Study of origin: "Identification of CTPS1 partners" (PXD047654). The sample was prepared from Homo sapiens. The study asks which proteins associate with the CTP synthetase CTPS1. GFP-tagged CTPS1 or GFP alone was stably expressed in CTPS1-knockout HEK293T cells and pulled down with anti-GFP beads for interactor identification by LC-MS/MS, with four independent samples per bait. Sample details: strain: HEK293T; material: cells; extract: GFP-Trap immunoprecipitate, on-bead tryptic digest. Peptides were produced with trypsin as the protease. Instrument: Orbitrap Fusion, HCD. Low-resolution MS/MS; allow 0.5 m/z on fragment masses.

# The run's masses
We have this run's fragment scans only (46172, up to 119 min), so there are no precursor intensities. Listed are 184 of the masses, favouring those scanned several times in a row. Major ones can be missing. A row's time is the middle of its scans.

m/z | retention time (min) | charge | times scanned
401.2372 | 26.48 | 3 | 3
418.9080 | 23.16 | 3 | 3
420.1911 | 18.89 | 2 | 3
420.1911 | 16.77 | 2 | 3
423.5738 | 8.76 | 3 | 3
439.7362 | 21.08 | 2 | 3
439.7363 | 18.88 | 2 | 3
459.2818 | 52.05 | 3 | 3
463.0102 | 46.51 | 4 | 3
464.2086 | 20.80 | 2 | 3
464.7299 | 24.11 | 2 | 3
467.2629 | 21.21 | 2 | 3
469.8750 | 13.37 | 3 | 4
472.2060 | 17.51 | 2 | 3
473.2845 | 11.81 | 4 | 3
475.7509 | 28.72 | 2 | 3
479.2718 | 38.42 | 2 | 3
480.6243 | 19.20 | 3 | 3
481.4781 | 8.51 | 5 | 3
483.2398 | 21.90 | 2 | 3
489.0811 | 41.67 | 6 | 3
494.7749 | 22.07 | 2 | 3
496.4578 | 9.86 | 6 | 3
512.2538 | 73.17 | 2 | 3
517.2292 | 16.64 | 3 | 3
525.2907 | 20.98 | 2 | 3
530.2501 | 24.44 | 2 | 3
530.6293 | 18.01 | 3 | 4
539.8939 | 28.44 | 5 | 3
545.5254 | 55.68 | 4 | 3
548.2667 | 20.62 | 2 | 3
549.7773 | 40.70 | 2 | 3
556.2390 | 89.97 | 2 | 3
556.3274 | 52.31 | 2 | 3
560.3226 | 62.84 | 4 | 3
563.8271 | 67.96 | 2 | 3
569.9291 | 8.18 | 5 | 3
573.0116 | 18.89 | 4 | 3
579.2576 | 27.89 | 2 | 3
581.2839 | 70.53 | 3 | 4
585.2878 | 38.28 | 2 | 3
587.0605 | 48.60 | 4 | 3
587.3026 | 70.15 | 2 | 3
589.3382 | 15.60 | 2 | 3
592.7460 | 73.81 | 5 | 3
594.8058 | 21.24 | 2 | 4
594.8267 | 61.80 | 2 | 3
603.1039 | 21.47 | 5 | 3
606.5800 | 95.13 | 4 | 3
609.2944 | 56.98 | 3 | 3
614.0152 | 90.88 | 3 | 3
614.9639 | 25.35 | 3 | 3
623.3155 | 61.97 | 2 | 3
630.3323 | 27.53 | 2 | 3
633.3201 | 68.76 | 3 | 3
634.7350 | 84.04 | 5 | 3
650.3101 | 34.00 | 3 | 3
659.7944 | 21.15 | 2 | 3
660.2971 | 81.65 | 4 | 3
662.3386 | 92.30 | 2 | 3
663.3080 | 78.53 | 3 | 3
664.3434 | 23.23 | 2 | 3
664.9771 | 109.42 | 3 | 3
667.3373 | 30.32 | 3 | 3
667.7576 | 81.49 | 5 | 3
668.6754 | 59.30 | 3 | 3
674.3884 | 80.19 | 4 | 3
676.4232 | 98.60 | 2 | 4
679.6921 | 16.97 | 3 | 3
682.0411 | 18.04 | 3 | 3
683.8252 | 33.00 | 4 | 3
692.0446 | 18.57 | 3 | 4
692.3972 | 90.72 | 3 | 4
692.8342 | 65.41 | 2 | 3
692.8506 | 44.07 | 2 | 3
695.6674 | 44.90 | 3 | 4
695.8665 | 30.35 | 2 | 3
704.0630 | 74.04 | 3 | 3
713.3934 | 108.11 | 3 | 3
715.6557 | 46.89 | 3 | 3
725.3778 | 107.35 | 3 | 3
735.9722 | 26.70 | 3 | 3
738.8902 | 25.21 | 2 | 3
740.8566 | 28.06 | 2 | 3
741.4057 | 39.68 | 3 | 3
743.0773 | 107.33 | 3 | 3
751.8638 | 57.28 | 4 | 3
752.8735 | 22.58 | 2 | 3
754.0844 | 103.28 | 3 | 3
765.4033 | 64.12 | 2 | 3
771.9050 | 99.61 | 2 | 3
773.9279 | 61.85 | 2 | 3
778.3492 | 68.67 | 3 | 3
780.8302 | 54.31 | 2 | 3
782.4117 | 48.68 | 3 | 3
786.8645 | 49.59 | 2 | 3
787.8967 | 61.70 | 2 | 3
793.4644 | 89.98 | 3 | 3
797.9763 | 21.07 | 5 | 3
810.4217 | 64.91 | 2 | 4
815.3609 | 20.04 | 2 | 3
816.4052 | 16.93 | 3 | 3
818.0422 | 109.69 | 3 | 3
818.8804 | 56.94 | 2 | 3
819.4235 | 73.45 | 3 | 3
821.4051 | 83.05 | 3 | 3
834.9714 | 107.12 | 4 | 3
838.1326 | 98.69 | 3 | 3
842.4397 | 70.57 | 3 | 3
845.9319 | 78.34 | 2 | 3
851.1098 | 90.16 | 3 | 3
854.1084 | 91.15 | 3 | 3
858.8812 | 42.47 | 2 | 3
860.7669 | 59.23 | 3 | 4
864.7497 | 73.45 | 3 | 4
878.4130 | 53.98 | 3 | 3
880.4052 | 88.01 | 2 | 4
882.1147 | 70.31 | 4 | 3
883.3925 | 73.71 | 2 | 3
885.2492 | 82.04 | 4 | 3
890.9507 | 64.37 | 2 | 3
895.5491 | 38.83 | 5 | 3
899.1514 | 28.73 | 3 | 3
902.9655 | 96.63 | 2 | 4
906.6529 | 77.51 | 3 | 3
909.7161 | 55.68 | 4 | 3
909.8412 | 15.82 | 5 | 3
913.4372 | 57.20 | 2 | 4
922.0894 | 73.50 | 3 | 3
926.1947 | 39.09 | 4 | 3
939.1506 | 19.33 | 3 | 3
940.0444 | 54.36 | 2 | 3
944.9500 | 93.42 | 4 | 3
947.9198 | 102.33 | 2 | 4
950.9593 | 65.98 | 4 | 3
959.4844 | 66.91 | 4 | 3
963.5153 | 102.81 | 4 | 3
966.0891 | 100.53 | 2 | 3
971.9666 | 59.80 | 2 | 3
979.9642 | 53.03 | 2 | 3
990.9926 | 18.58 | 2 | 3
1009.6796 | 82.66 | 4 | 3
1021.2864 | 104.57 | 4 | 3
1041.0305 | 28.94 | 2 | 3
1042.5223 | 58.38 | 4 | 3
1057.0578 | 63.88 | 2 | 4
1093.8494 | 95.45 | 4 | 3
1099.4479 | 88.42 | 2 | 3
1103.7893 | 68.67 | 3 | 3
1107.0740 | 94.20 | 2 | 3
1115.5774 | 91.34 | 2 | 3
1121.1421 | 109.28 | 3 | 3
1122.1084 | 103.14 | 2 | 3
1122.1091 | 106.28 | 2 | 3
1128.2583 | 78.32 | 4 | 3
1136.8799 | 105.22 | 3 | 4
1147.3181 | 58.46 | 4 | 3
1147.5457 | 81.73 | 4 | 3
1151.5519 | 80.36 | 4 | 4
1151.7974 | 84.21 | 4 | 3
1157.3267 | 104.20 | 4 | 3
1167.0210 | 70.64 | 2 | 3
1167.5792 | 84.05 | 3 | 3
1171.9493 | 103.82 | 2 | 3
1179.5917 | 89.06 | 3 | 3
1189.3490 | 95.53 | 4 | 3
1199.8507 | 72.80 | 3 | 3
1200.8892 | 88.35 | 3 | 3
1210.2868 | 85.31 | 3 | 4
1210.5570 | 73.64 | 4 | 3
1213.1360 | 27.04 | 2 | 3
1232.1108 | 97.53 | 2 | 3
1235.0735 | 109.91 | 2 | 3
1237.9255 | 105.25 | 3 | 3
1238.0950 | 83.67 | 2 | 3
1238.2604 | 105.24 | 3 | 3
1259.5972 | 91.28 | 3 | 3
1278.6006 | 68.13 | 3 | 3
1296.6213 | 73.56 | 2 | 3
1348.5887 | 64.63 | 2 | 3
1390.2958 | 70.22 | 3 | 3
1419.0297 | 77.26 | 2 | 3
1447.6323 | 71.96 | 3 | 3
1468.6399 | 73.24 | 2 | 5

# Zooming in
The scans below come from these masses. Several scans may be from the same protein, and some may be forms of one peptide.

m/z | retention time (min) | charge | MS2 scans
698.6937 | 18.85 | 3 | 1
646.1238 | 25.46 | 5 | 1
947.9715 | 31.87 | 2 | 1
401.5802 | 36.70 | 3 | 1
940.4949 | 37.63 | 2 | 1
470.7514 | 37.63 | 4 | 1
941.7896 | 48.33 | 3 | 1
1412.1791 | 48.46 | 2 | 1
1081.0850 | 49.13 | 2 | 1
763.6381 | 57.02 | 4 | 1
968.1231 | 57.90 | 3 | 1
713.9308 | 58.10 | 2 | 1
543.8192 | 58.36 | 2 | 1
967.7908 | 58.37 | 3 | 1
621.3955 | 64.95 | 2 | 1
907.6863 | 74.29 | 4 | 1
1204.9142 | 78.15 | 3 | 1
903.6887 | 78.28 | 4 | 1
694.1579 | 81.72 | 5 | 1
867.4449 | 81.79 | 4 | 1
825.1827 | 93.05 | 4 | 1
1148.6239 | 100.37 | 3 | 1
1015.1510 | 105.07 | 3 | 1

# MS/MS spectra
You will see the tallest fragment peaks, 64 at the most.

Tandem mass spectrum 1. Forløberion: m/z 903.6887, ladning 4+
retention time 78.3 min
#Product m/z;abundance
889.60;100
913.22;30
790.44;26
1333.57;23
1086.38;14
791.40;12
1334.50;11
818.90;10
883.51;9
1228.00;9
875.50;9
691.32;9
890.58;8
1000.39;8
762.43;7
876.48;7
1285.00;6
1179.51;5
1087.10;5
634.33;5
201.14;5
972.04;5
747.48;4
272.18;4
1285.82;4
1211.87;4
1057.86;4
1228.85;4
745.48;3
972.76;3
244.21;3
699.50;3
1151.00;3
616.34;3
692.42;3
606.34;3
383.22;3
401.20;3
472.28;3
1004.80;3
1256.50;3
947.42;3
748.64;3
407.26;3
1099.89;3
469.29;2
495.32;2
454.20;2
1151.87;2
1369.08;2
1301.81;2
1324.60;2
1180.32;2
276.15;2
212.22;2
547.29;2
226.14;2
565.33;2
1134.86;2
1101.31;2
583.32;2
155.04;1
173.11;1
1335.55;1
Peak labels: b2 (201.14); b3 (272.18); b4-H2O (383.22); b4 (401.20); b5-H2O (454.20); y4 (469.29); b5 (472.28); y5 (616.34); y23 3+ (818.90); y26-H2O 3+ or y26-NH3 3+ (883.51); y26 3+ (889.60); y27 3+ (913.22); b10 (947.42); y18 2+ (1000.39); y19 2+ (1057.86); y20 2+ (1086.38); y9 (1099.89); y23 2+ (1228.00); y25 2+ (1285.00); y26 2+ (1333.57); y27 2+ (1369.08)
Top hit: EAAEAESGMAPGGPGEGDGSLVNASRDLLKEFPQPK
Est. probability: 99%

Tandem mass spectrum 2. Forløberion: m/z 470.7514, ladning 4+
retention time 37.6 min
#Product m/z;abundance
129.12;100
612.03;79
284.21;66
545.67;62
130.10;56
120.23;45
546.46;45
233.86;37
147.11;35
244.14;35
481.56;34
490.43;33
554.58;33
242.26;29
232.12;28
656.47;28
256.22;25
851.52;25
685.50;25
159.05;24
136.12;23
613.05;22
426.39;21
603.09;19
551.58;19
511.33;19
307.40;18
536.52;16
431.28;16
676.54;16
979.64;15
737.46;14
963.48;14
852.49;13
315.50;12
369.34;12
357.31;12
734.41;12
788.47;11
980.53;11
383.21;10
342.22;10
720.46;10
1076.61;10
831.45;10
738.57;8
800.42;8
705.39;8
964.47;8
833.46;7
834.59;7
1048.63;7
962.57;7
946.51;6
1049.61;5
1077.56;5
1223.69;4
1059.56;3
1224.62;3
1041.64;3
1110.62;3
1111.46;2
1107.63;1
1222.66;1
Peak labels: immonium F (120.23); y1-H2O (129.12); immonium Y (136.12); y1 (147.11); immonium W (159.05); y2-H2O (242.26); b4 2+ (256.22); y6 2+ (369.34); y7 2+ (426.39); y8 2+ (490.43); b4 (511.33); y9 2+ (554.58); y10 2+ (612.03); y11-H2O 2+ (676.54); y11 2+ (685.50); b12-H2O 2+ or y6-NH3 (720.46); y6 (737.46); y6 13C (738.57); y7-H2O (833.46); y7-NH3 (834.59); y7 (851.52); y7 13C (852.49); y8-NH3 (962.57); y8 (979.64); y8 13C (980.53); y9 (1107.63); y10 (1222.66)
Top hit: KVPWFDQQNGRTYLK
Est. probability: 99%

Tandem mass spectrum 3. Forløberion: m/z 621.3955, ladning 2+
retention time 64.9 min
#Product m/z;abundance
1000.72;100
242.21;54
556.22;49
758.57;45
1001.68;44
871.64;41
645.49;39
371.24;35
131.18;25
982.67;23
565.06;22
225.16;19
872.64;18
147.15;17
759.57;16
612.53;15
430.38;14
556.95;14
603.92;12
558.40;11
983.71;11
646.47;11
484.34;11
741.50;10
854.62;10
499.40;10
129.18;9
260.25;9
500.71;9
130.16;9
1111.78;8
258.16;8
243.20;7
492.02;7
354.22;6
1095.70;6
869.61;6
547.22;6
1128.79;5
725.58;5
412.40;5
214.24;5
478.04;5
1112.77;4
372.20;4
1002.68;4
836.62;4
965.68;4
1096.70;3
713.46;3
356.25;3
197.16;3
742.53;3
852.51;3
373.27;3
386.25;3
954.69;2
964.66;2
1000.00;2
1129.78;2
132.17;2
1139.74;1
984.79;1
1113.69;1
Peak labels: y1-H2O (129.18); y1 (147.15); y2-H2O (242.21); b2 (258.16); y2 (260.25); b3-NH3 (354.22); y3-NH3 (356.25); b3 (371.24); b3 13C (372.20); b4 (484.34); y9 2+ (556.95); a6 (713.46); b6 (741.50); b6 13C (742.53); y6 (758.57); y6 13C (759.57); b7-NH3 (852.51); y7-NH3 (854.62); b7 (869.61); y7 (871.64); y7 13C (872.64); a8 (954.69); b8-H2O (964.66); b8-NH3 (965.68); b8 (982.67); b8 13C (983.71); b9 (1095.70); b9 13C (1096.70)
Top hit: EKLLQEKLLK
Est. probability: 60%
Next best: ELKLQEKLLK (40%)
These differ by one swap of neighbours.

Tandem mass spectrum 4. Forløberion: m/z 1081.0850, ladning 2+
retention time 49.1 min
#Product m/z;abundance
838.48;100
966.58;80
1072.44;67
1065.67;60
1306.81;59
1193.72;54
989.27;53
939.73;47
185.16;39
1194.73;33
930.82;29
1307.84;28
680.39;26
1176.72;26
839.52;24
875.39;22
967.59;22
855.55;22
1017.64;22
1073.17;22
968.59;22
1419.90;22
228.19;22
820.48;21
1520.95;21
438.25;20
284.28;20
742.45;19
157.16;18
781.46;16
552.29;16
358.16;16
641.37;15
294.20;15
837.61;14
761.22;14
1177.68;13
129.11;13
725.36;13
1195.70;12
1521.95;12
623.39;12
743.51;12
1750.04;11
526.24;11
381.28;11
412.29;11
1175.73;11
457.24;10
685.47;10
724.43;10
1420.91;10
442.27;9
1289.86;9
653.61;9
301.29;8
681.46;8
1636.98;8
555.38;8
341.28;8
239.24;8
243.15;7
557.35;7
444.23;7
Peak labels: y1-H2O (129.11); a2 (157.16); b2 (185.16); b3 (284.28); y2 (294.20); y3 (381.28); b4 (412.29); y4 (438.25); b5 (526.24); y5 (552.29); y6 or b6-H2O (623.39); b6 (641.37); y7 (680.39); y7 13C (681.46); b7-H2O (724.43); b7-NH3 (725.36); b7 (742.45); b7 13C (743.51); y15 2+ or b15-H2O 2+ (761.22); y8 (781.46); y9-H2O (820.48); b8-H2O (837.61); y9 (838.48); y9 13C (839.52); b8 (855.55); y18 2+ (939.73); y10 (966.58); y10 13C (967.59); b9 (968.59); y19 2+ (989.27); y11 (1065.67); prec-H2O 2+ (1072.44); y12-H2O (1175.73); y12-NH3 (1176.72); y12-NH3 13C (1177.68); y12 (1193.72); y12 13C (1194.73); y13-NH3 (1289.86); y13 (1306.81); y13 13C (1307.84); y14 (1419.90); y14 13C (1420.91); y15 (1520.95); y17 (1750.04)
Top hit: ALVQNDTLLQVKGTGANGSFK
Est. probability: 99%

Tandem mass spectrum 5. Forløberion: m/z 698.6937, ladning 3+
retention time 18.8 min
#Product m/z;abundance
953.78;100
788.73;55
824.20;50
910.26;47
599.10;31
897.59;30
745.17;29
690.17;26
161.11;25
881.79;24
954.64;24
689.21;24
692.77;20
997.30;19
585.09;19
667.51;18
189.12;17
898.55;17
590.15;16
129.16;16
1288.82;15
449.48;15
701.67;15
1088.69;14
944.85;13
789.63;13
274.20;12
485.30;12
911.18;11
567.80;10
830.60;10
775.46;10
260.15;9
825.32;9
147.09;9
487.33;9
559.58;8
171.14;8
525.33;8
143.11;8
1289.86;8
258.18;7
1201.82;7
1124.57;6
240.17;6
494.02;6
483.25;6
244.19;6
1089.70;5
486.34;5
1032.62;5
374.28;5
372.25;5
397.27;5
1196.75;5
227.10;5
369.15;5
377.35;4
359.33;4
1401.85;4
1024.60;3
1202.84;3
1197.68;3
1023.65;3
Peak labels: y1-H2O (129.16); y1 (147.09); a2 (161.11); b2-H2O (171.14); b2 (189.12); y4 2+ (244.19); b3-H2O (258.18); b6 2+ (260.15); y3 (374.28); y4 (487.33); b12-H2O 2+ (559.58); y12 2+ (701.67); y13 2+ (745.17); y14 2+ (788.73); y15 2+ (824.20); y7 (830.60); y16 2+ (881.79); y17 2+ (910.26); y18-H2O 2+ (944.85); y18 2+ (953.78); y19 2+ (997.30); y9 (1088.69); y9 13C (1089.70); y10 (1201.82); y10 13C (1202.84); y11 (1288.82); y11 13C (1289.86); y12 (1401.85)
Top hit: TSSGDASSLSIEETNKLRAK
Est. probability: 99%

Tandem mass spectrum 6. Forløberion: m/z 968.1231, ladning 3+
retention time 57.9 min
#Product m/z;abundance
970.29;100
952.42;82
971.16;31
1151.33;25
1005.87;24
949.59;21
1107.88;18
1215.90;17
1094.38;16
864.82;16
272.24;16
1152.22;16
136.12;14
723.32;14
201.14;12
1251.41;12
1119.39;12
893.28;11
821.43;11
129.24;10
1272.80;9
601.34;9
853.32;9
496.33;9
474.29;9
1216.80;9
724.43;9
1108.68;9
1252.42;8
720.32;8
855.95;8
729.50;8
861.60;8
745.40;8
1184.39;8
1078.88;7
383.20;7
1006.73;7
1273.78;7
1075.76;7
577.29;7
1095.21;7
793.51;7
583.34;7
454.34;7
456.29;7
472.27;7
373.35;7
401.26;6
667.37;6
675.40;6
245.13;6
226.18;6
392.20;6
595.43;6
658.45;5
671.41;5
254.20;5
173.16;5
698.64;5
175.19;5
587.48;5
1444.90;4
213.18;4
Peak labels: y1-H2O (129.24); a2 (173.16); b2 (201.14); b3-H2O (254.20); b3 (272.24); y3 (373.35); b4-H2O (383.20); b4 (401.26); b5-H2O (454.34); b5 (472.27); b6-H2O (583.34); b6 (601.34); b16-H2O 2+ (720.32); b16 2+ (729.50); b8 (745.40); y17 2+ (864.82); y18 2+ (893.28); y20 2+ (970.29); y21 2+ (1005.87); y23 2+ (1107.88); y24 2+ (1151.33); y25 2+ or y11 (1215.90); y26 2+ (1251.41); y12 (1272.80); y12 13C (1273.78); y14 (1444.90)
Top hit: EAAEAESGM[+15.9949]APGGPGEGDGSLVNASRDLLK as its M+1 isotope
Est. probability: 80%
Next best: EAAEAESGM[+15.9949]APGGPGEGDGSLVN[+0.9840]ASRDLLK (15%)
Either deamidation, or the instrument picked a heavier isotope.

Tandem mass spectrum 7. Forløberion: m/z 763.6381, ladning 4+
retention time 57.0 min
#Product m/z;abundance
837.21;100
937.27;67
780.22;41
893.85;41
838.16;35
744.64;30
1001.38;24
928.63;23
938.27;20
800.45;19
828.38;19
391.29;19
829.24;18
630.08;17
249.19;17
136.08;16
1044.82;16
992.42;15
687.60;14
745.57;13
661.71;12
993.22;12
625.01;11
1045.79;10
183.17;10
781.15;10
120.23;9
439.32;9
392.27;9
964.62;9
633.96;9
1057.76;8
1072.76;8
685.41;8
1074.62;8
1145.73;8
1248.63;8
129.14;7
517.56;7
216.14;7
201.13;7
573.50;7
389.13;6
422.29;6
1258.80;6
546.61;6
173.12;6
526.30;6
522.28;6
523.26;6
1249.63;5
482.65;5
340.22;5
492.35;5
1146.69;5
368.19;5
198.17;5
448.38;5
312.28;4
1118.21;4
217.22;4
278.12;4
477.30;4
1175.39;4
Peak labels: immonium F (120.23); immonium Y (136.08); a4 (340.22); b4 (368.19); y3 (391.29); b5-NH3 (422.29); b5 (439.32); y4 (492.35); b6-H2O (522.28); y10 2+ (573.50); y17 3+ or b12-H2O 2+ (625.01); y11 2+ (630.08); b12 2+ (633.96); b7-H2O (685.41); y12 2+ (687.60); y13 2+ (744.64); y14 2+ (780.22); b8-NH3 (800.45); y15 2+ (837.21); y16 2+ (893.85); y17 2+ (937.27); b9 (964.62); y18 2+ (1001.38); y19 2+ (1044.82); y9 (1074.62); y20 2+ (1118.21); y10 (1145.73); y10 13C (1146.69); y21 2+ (1175.39); b12-H2O (1248.63); y11 (1258.80)
Top hit: VGPNATYNFSQSLNANDLANSRPKTPFK
Est. probability: 99%

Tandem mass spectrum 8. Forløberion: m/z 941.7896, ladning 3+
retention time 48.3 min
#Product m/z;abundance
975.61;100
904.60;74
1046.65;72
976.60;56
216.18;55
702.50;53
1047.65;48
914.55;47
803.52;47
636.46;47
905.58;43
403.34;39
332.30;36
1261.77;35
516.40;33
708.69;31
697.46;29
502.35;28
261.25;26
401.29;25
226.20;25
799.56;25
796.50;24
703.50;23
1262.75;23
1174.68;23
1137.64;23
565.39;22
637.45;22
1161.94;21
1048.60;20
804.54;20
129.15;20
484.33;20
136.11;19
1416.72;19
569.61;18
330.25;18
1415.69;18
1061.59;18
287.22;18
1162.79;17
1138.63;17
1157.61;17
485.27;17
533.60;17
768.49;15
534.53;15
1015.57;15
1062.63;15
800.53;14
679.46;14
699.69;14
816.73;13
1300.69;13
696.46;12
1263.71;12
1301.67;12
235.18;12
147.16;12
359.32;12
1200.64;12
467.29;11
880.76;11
Peak labels: y1-H2O (129.15); immonium Y (136.11); y1 (147.16); b2 (216.18); y2 (261.25); b3 (330.25); y3 (332.30); b4 (401.29); y4 (403.34); b5-H2O (484.33); b5 (502.35); y5 (516.40); b12 2+ (569.61); y7 (702.50); y7 13C (703.50); b14 2+ (708.69); y8 (803.52); y8 13C (804.54); y9 (904.60); y9 13C (905.58); y10 (975.61); y10 13C (976.60); y11 (1046.65); y11 13C (1047.65); b21 2+ (1061.59); b12 (1137.64); b12 13C (1138.63); y23 2+ (1161.94); y12 (1174.68); y13 (1261.77); y13 13C (1262.75); b13 (1300.69); b13 13C (1301.67); b14 (1415.69); b14 13C (1416.72)
Top hit: SQNATPKGPNAAYDFSQAATTGELAANK
Est. probability: 99%

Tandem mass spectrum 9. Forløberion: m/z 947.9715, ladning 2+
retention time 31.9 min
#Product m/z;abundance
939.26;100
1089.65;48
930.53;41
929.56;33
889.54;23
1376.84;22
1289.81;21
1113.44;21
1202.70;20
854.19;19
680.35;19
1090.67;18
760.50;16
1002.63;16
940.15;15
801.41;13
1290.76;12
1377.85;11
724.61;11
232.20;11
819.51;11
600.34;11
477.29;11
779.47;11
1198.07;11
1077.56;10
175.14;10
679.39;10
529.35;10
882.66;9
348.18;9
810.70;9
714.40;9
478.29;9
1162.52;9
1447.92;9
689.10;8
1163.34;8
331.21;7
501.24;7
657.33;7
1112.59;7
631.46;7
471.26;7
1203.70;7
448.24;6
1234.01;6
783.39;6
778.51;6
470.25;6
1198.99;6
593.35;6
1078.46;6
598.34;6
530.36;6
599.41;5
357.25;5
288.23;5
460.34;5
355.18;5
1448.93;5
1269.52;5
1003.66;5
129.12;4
Against scan 5, this peptide measures about 199.13 Da lighter. Moved by the same mass: that scan's y3 to 175.14 (y1 here), y4 to 288.23 (y2 here), y7 to 631.46 (y5 here), y9 to 889.54 (y7 here), y10 to 1002.63 (y8 here).
Peak labels: y1 (175.14); y2 (288.23); b5 (448.24); b6-H2O (501.24); y4 (530.36); y5 (631.46); y12 2+ (689.10); y13 2+ (724.61); y6 (760.50); a9 (778.51); y15 2+ (810.70); y16 2+ (854.19); y7 (889.54); prec-H2O 2+ (939.26); y8 (1002.63); y8 13C (1003.66); y9 (1089.65); y9 13C (1090.67); y10 (1202.70); y10 13C (1203.70); y11 (1289.81); y11 13C (1290.76); y12 (1376.84); y12 13C (1377.85); y13 (1447.92); y13 13C (1448.93)
Top hit: TSSGDASSLSIEETNKLR
Est. probability: 99%

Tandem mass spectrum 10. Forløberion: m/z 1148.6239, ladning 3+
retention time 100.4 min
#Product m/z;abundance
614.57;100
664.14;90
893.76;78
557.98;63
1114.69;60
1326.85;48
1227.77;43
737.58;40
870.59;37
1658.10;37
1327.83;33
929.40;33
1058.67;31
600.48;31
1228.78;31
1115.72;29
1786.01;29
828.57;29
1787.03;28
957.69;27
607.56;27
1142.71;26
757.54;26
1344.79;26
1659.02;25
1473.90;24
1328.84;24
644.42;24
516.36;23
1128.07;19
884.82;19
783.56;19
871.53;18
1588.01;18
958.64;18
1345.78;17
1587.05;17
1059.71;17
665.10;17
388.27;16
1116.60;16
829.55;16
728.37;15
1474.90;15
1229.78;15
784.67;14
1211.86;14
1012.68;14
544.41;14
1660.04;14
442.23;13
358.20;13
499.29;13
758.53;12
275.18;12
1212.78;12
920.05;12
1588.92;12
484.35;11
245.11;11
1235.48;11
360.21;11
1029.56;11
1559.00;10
Peak labels: y2 (275.18); y3 (388.27); b9 2+ (484.35); y4-NH3 (499.29); y4 (516.36); b10 2+ (557.98); b11 2+ (614.57); y5 (644.42); b12 2+ (664.14); b13 2+ (737.58); y6 (757.54); y6 13C (758.53); b7 (783.56); y7 (828.57); b8 (870.59); b8 13C (871.53); y16 2+ (893.76); y17 2+ (929.40); y8 (957.69); y8 13C (958.64); y9 (1058.67); y9 13C (1059.71); b10 (1114.69); b10 13C (1115.72); prec-H2O 3+ (1142.71); b11 (1227.77); b11 13C (1228.78); b12 (1326.85); b12 13C (1327.83); y12 (1344.79); y12 13C (1345.78); b13 (1473.90); b13 13C (1474.90); a14 (1559.00); b14 (1587.05); y14 (1588.01); y14 13C (1588.92); b15 (1658.10); b15 13C (1659.02); y16 (1786.01); y16 13C (1787.03)
Top hit: IVRTAELSPFIVFIAPTDQGTQTEALQQLQK as its M+1 isotope
Est. probability: 95%

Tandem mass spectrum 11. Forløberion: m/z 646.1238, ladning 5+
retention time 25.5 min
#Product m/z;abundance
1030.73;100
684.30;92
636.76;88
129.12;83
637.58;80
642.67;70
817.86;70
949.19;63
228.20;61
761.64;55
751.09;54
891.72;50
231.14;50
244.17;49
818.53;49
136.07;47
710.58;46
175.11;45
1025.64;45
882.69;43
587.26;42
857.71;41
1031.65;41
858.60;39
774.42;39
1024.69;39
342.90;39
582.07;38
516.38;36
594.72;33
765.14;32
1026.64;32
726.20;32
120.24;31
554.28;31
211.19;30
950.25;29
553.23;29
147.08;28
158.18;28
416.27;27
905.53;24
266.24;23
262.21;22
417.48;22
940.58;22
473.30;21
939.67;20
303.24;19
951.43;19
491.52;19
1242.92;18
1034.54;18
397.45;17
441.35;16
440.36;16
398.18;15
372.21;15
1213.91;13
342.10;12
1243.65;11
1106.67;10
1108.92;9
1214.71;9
Peak labels: immonium F (120.24); y1-H2O (129.12); immonium Y (136.07); y1 (147.08); b2 (228.20); y2 (244.17); b3 (342.10); y6 2+ (342.90); y3 (372.21); y4 (473.30); y5 (587.26); y16 3+ (594.72); prec-H2O 5+ (642.67); y6 (684.30); y13 2+ or b20 3+ (710.58); y14 2+ (774.42); y15 2+ (817.86); y16 2+ (891.72); y25 3+ (905.53); y17 2+ (949.19); y18 2+ (1030.73); y20 2+ (1108.92); y23 2+ (1242.92)
Top hit: VQNATTKGPNGVYDFSQAHNAKDVPNTQPK
Est. probability: 99%

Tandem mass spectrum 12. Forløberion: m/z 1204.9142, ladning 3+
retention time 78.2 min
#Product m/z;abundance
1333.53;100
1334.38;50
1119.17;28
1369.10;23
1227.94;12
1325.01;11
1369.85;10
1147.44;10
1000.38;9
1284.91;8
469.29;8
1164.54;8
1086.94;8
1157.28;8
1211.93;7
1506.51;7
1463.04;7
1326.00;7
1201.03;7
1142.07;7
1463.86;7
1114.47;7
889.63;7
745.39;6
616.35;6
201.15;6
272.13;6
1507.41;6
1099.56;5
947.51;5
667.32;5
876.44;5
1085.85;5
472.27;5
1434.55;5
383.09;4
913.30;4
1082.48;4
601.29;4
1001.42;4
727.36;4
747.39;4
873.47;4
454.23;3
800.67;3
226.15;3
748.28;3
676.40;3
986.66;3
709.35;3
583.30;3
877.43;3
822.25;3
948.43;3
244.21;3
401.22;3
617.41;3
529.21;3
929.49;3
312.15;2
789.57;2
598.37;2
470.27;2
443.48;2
Peak labels: b2 (201.15); b3 (272.13); b4-H2O (383.09); b4 (401.22); b5-H2O (454.23); y4 (469.29); y4 13C (470.27); b5 (472.27); b6-H2O (583.30); y5-H2O (598.37); b6 (601.29); y5 (616.35); y5 13C (617.41); y7 (873.47); b9 (876.44); b9 13C (877.43); b10 (947.51); b10 13C (948.43); y8 (986.66); y18 2+ (1000.38); y9 (1099.56); y23 2+ (1227.94); y25 2+ (1284.91); y26-NH3 2+ (1325.01); y26 2+ (1333.53); y27 2+ (1369.10); y30 2+ (1506.51)
Top hit: EAAEAESGMAPGGPGEGDGSLVNASRDLLKEFPQPK as its M+1 isotope
Est. probability: 70%
Next best: EAAEAESGMAPGGPGEGDGSLVN[+0.9840]ASRDLLKEFPQPK (30%)
Either deamidation, or the instrument picked a heavier isotope.

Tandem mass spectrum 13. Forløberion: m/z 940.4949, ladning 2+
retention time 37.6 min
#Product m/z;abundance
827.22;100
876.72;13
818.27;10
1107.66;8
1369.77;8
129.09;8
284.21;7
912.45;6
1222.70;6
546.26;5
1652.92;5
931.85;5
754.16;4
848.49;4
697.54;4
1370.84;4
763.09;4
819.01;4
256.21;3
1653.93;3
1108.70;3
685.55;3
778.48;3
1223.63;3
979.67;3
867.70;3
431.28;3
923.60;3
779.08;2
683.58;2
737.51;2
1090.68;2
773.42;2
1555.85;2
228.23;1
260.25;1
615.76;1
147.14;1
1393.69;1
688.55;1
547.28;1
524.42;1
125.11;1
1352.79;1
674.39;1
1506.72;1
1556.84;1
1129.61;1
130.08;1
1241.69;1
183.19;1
The same neutral mass as scan 2, in a different charge state and at about the same time. Recurring here: that scan's y1, y6, y8, y9, y10 and y11 2+.
Peak labels: y1-H2O (129.09); y1 (147.14); b2 (228.23); y2 (260.25); y4 (524.42); y11 2+ (685.55); y6 (737.51); y12 2+ (778.48); y13-H2O 2+ (818.27); y13 2+ (827.22); y14 2+ (876.72); y8 (979.67); y9-NH3 (1090.68); y9 (1107.66); y9 13C (1108.70); y10 (1222.70); y10 13C (1223.63); y11 (1369.77); y11 13C (1370.84); y13 (1652.92); y13 13C (1653.93)
Top hit: KVPWFDQQNGRTYLK
Est. probability: 99%

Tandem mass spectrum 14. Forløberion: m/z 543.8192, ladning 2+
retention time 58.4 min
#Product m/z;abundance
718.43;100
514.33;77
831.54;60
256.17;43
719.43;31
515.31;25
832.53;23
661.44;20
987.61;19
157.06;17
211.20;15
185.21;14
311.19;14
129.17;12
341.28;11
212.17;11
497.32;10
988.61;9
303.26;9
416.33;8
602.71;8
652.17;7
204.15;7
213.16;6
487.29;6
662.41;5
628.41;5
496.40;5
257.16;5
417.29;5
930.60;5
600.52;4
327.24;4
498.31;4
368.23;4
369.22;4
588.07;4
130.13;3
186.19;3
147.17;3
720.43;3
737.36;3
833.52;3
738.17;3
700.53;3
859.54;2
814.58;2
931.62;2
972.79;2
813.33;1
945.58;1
Peak labels: a2 or y1-H2O (129.17); y1 (147.17); b2 (157.06); y2 (204.15); b3 (256.17); y3 (303.26); a4 (341.28); y8 2+ (416.33); y4 (417.29); y5-H2O (496.40); y5-NH3 (497.32); y5-NH3 13C (498.31); y5 (514.33); y5 13C (515.31); y6 (661.44); y6 13C (662.41); y7 (718.43); y7 13C (719.43); y8-NH3 (814.58); y8 (831.54); y8 13C (832.53); y9 (930.60); y9 13C (931.62); y10 (987.61); y10 13C (988.61)
Top hit: VGVIGFPNVGK
Est. probability: 99%

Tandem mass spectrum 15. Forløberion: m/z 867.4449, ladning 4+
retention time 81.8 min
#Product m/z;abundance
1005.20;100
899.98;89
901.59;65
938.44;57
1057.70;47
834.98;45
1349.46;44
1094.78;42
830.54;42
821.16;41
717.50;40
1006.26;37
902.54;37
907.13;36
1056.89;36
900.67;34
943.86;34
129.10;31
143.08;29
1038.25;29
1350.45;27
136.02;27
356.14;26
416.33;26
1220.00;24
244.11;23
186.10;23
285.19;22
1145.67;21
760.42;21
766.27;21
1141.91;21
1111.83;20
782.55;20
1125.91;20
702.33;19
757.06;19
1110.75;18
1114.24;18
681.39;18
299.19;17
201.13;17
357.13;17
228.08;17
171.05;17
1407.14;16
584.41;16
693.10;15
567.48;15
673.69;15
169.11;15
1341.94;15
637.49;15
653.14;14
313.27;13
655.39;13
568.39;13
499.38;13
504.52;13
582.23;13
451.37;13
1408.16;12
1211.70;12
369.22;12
Peak labels: y1-H2O (129.10); immonium Y (136.02); a2 (143.08); b2 (171.05); y2-H2O (285.19); b3 (299.19); b4 (356.14); y3 (416.33); y7 2+ (451.37); b7-H2O (637.49); b7 (655.39); y5 (717.50); y6 (830.54); y22 3+ (899.98); y7 (901.59); y7 13C (902.54); y23 3+ (938.44); y25 3+ (1005.20); y26 3+ (1038.25); y27 3+ (1056.89); y9-H2O (1110.75); b20 2+ (1141.91); y19 2+ (1145.67); y22 2+ (1349.46); y23 2+ (1407.14)
Top hit: AVQGVTVDPYFHDRVASFYEGQVAIWDLRK
Est. probability: 90%

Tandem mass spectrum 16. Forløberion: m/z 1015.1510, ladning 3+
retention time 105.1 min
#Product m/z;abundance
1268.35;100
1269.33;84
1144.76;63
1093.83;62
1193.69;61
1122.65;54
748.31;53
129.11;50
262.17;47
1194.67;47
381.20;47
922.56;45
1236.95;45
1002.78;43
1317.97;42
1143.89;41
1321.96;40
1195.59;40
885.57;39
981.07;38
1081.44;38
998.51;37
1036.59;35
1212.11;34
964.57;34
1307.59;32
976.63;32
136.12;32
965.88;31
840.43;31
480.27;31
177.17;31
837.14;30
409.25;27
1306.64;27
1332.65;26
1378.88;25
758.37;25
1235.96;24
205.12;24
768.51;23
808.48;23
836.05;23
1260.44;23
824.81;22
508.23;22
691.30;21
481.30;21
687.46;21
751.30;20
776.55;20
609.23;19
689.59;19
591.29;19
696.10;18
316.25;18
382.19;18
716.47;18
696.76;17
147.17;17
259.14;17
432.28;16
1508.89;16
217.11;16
Peak labels: y1-H2O (129.11); immonium Y (136.12); y1 (147.17); a2 (177.17); b2 (205.12); y2 or b3 (262.17); b4 (409.25); y4 (432.28); b5 (508.23); b6-H2O (591.29); b6 (609.23); y13 2+ (689.59); y7 (808.48); y8 (922.56); y19 2+ (1036.59); y20 2+ (1093.83); y10 (1122.65); y21 2+ (1143.89); y11 (1193.69); y11 13C (1194.67); y23 2+ (1268.35); y24 2+ (1317.97); y14 (1508.89)
Top hit: GFGFVTM[+15.9949]TNYEEAAMAIASLNGYRLGDK as its M+1 isotope
Est. probability: 98%

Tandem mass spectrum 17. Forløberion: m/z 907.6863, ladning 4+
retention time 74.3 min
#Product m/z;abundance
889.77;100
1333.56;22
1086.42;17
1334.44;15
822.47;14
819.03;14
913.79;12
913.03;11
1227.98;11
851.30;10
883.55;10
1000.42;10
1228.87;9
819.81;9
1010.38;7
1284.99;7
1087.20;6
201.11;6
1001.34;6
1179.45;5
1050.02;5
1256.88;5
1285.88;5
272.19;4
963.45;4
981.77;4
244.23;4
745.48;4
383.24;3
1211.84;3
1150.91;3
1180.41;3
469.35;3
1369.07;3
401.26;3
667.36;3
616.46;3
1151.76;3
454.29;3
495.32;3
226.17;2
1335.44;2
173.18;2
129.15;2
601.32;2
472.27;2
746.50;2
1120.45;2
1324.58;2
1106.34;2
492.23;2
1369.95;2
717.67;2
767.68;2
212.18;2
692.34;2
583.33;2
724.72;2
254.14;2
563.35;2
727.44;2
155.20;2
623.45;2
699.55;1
Against scan 1, this peptide measures about 15.99 Da heavier. Recurring here: that scan's y4, y5, y18 2+, y23 2+, y23 3+, y25 2+, y26 2+ and y27 3+. Shifted by that mass: scan 1's b10 to 963.45.
Peak labels: y1-H2O (129.15); a2 (173.18); b2 (201.11); y2-H2O (226.17); b3 (272.19); b4-H2O (383.24); b4 (401.26); b5-H2O (454.29); y4 (469.35); b5 (472.27); b6 (601.32); y5 (616.46); y18 3+ (667.36); y23 3+ (819.03); y26-H2O 3+ or y26-NH3 3+ (883.55); y27 3+ (913.03); b10 (963.45); y18 2+ (1000.42); y21 2+ (1150.91); y22 2+ (1179.45); y23 2+ (1227.98); y25 2+ (1284.99); y26 2+ (1333.56)
Top hit: EAAEAESGM[+15.9949]APGGPGEGDGSLVNASRDLLKEFPQPK
Est. probability: 90%

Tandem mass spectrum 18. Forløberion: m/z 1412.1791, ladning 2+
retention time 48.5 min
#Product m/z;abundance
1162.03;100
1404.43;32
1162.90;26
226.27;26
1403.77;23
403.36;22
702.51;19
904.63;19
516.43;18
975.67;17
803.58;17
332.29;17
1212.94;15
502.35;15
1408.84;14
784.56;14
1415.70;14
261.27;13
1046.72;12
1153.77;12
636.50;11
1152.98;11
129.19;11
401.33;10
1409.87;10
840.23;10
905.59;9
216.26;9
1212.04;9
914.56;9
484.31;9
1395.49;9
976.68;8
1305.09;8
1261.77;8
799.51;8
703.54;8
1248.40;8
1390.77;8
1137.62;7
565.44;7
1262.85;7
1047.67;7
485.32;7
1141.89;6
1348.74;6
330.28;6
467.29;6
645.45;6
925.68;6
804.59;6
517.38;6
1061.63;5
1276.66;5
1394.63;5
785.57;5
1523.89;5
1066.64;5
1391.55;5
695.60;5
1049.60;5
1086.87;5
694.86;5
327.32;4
Same neutral mass as scan 8, in a different charge state and at about the same time. The peaks in common include that scan's y5, y7, y8, y9, y10, y11, y13 and y23 2+.
Peak labels: y1-H2O (129.19); b2 (216.26); y2 (261.27); b3 (330.28); y3 (332.29); b4 (401.33); y4 (403.36); b5-H2O (484.31); b5 (502.35); y5 (516.43); y5 13C (517.38); y6 (645.45); y7 (702.51); y7 13C (703.54); b8 (784.56); y8 (803.58); y8 13C (804.59); y9 (904.63); y9 13C (905.59); y10 (975.67); y10 13C (976.68); y11 (1046.72); y11 13C (1047.67); b11-NH3 (1049.60); b21 2+ (1061.63); b11 (1066.64); b12 (1137.62); y23 2+ (1162.03); y13 (1261.77); y13 13C (1262.85); y26 2+ (1305.09); y14-H2O (1390.77); y14 (1408.84); y14 13C (1409.87); b14 (1415.70); y15 (1523.89)
Top hit: SQNATPKGPNAAYDFSQAATTGELAANK
Est. probability: 99%

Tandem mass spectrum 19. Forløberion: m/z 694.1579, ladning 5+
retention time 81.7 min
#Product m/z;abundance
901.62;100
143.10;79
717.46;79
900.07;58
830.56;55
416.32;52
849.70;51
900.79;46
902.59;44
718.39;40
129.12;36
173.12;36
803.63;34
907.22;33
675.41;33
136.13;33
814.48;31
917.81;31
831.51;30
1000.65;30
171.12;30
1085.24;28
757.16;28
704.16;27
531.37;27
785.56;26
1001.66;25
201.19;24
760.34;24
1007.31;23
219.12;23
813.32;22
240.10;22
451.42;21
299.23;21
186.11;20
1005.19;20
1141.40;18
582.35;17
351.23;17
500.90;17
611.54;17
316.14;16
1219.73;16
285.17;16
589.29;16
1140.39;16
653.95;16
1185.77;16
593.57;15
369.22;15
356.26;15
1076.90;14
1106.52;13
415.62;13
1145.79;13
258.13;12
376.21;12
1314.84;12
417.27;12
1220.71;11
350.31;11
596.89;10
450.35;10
Same neutral mass as scan 15, at another charge and at about the same time. The peaks in common include that scan's y3, y5, y6, y7, y7 2+, y19 2+, y22 3+ and y25 3+.
Peak labels: y1-H2O (129.12); immonium Y (136.13); a2 (143.10); b2 (171.12); y2-H2O (285.17); b3 (299.23); b4 (356.26); y3 (416.32); y3 13C (417.27); y7 2+ (451.42); y8 2+ (500.90); y4 (531.37); y10 2+ (593.57); y5 (717.46); y5 13C (718.39); y20 3+ or y13 2+ (813.32); y6 (830.56); y6 13C (831.51); y22 3+ (900.07); y7 (901.62); y7 13C (902.59); b25 3+ (917.81); y8 (1000.65); y25 3+ (1005.19); b19 2+ or y18 2+ (1076.90); y19 2+ (1145.79); y10 (1185.77); y11 (1314.84)
Top hit: AVQGVTVDPYFHDRVASFYEGQVAIWDLRK
Est. probability: 99%

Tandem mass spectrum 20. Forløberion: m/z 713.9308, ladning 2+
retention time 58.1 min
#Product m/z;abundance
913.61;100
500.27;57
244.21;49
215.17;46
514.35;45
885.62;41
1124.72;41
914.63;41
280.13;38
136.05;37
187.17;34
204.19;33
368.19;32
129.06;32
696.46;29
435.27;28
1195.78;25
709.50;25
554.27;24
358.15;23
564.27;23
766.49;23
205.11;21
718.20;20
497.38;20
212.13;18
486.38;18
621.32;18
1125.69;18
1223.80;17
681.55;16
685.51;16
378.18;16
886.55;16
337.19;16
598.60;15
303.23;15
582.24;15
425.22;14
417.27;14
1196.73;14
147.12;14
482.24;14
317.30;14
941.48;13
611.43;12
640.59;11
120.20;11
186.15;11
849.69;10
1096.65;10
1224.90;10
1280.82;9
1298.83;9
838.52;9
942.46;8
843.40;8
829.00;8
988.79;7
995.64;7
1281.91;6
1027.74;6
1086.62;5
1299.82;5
Against scan 14, the neutral mass is about 340.22 Da heavier. Shared peaks include scan 14's y1, y2, y3, y4 and y5. Shifted by that mass: that scan's b2 to 497.38 (b5 here).
Peak labels: immonium F (120.20); y1-H2O (129.06); y1 (147.12); y2-H2O (186.15); y2-NH3 (187.17); y2 (204.19); y3 (303.23); y4 (417.27); b5 (497.38); y5 (514.35); a7 (681.55); b7 (709.50); b8 (766.49); b9 (913.61); b9 13C (914.63); y11 (1086.62); b11 (1124.72); b11 13C (1125.69); a12 (1195.78); b12 (1223.80); b12 13C (1224.90); b13 (1280.82); b13 13C (1281.91)
Top hit: AIRVGVIGFPNVGK
Est. probability: 99%

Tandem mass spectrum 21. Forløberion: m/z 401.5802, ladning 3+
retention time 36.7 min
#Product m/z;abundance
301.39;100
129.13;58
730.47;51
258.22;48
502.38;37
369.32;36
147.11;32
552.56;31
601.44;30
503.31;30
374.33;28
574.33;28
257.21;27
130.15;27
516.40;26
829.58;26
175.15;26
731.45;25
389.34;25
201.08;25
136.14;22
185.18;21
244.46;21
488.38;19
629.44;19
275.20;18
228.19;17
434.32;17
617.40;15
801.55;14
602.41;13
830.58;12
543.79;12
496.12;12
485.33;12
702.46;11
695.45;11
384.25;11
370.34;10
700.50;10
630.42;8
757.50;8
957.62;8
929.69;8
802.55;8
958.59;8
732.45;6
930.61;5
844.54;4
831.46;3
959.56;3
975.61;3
Peak labels: y1-H2O (129.13); y1 (147.11); a2 or b3 2+ (185.18); y2-H2O (257.21); y2-NH3 (258.22); y2 (275.20); b3 (369.32); b3 13C (370.34); y3 (374.33); y4-H2O (485.33); a4 (488.38); y8 2+ (496.12); y4 (503.31); b4 (516.40); y9 2+ (552.56); y5 (574.33); b5 (629.44); b5 13C (630.42); b6 (700.50); b7 (829.58); b7 13C (830.58)
Top hit: VLRFIAEVQK
Est. probability: 99%

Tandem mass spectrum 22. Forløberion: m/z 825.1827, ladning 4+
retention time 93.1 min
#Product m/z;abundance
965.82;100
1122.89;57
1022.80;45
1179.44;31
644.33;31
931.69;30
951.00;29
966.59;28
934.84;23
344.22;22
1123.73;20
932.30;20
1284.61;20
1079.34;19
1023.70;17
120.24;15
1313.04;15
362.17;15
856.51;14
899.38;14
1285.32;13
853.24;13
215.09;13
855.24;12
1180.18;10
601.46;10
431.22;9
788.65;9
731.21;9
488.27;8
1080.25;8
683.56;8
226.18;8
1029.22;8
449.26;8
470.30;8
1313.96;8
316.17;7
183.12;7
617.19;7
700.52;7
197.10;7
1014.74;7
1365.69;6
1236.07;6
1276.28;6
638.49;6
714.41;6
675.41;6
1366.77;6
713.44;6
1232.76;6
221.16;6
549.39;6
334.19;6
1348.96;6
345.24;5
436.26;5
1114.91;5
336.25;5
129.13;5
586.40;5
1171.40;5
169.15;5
Peak labels: immonium F (120.24); y1-H2O (129.13); b2-H2O (197.10); b2 (215.09); a3 (334.19); b3-H2O (344.22); b3 (362.17); b4-H2O (431.22); b4 (449.26); b5-H2O (488.27); y5 (601.46); y16 3+ (644.33); y6 (700.52); b8-H2O (713.44); b8 or y12 2+ (731.21); y13 2+ or b16-H2O 2+ (788.65); y14 2+ or b17-H2O 2+ (853.24); y22 3+ (856.51); y24 3+ (899.38); y25 3+ (931.69); y16 2+ (965.82); y17 2+ (1022.80); y18 2+ (1079.34); y19 2+ (1122.89); y20 2+ (1179.44); y10 (1232.76); y22 2+ (1284.61); y23 2+ (1313.04)
Top hit: [+42.0106]-ATFSGPAGPILSLNPQEDVEFQKEVAQVRK
Est. probability: 99%

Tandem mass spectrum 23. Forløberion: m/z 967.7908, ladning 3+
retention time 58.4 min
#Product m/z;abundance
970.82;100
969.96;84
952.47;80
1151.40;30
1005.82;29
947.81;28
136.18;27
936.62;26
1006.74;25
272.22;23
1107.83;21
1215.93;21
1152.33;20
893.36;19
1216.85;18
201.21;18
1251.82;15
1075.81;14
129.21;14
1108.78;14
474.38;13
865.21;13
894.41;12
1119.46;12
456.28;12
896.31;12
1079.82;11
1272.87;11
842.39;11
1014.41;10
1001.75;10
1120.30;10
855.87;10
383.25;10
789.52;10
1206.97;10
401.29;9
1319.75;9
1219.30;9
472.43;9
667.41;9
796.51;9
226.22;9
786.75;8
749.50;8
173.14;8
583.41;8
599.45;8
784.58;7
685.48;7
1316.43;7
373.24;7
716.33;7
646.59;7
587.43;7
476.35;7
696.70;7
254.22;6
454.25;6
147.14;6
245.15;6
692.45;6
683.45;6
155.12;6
Against scan 17, the neutral mass is about 726.37 Da lighter. Recurring here: scan 17's b2, b3, b4 and b5. Moved by the same mass, divided by the ion's charge: that scan's y26 2+ to 969.96 (y20 2+ here).
Peak labels: y1-H2O (129.21); y1 (147.14); a2 (173.14); b2 (201.21); b3-H2O (254.22); b3 (272.22); b4-H2O (383.25); b4 (401.29); b5-H2O (454.25); b5 (472.43); b6-H2O (583.41); y7-H2O (784.58); y18 2+ (893.36); y20 2+ (969.96); y21 2+ (1005.82); y23 2+ (1107.83); y24 2+ (1151.40); y11 or y25 2+ (1215.93); y12 (1272.87)
Top hit: EAAEAESGM[+15.9949]APGGPGEGDGSLVNASRDLLK
Est. probability: 90%

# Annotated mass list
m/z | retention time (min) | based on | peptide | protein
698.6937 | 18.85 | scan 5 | TSSGDASSLSIEETNKLRAK | SART1
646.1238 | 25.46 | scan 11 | VQNATTKGPNGVYDFSQAHNAKDVPNTQPK | MAGED1
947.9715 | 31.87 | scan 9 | TSSGDASSLSIEETNKLR | SART1
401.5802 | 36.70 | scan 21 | VLRFIAEVQK | MAGED1
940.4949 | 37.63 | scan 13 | KVPWFDQQNGRTYLK | H1-10
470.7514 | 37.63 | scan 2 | KVPWFDQQNGRTYLK | H1-10
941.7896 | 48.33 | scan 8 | SQNATPKGPNAAYDFSQAATTGELAANK | MAGED1
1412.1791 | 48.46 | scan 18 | SQNATPKGPNAAYDFSQAATTGELAANK | MAGED1
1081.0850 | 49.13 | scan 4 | ALVQNDTLLQVKGTGANGSFK | H1-10
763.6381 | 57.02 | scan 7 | VGPNATYNFSQSLNANDLANSRPKTPFK | MAGED1
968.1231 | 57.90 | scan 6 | EAAEAESGM[+15.9949]APGGPGEGDGSLVNASRDLLK as its M+1 isotope (uncertain) | DHX30
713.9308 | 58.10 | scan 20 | AIRVGVIGFPNVGK | GNL3
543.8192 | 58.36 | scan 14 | VGVIGFPNVGK | GNL3
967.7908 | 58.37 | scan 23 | EAAEAESGM[+15.9949]APGGPGEGDGSLVNASRDLLK | DHX30
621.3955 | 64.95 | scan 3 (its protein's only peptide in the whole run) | EKLLQEKLLK (uncertain) | FRMD4B, if the peptide is right (rests on one peptide)
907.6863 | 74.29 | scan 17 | EAAEAESGM[+15.9949]APGGPGEGDGSLVNASRDLLKEFPQPK | DHX30
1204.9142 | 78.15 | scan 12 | EAAEAESGMAPGGPGEGDGSLVNASRDLLKEFPQPK as its M+1 isotope (uncertain) | DHX30
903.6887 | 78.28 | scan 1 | EAAEAESGMAPGGPGEGDGSLVNASRDLLKEFPQPK | DHX30
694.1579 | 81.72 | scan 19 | AVQGVTVDPYFHDRVASFYEGQVAIWDLRK | MIOS
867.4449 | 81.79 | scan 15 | AVQGVTVDPYFHDRVASFYEGQVAIWDLRK | MIOS
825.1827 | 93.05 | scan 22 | [+42.0106]-ATFSGPAGPILSLNPQEDVEFQKEVAQVRK | NIFK
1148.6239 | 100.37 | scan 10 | IVRTAELSPFIVFIAPTDQGTQTEALQQLQK as its M+1 isotope | MPP1
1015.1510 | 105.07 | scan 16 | GFGFVTM[+15.9949]TNYEEAAMAIASLNGYRLGDK as its M+1 isotope | ELAVL1

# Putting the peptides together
- Scans 1, 6, 12, 17 and 23: 2 peptides of Isoform 2 of ATP-dependent RNA helicase DHX30 (DHX30, Q7L2E3-2). These scans cover residues 47-82 of its 1222 residues.
- Scans 2, 4 and 13: 2 peptides of Histone H1.10 (H1-10, Q92522). These scans cover residues 76-90 and 95-115 of its 213 residues.
- Scans 5 and 9: 2 peptides of U4/U6.U5 tri-snRNP-associated protein 1 (SART1, O43290). These scans cover residues 110-129 of its 800 residues.
- Scans 7, 8, 11, 18 and 21: 4 peptides of Melanoma-associated antigen D1 (MAGED1, Q9Y5V3). These scans cover residues 80-109, 114-141, 155-182 and 647-656 of its 778 residues.
- Scans 14 and 20: 2 peptides of Guanine nucleotide-binding protein-like 3 (GNL3, Q9BVP2). These scans cover residues 254-267 of its 549 residues.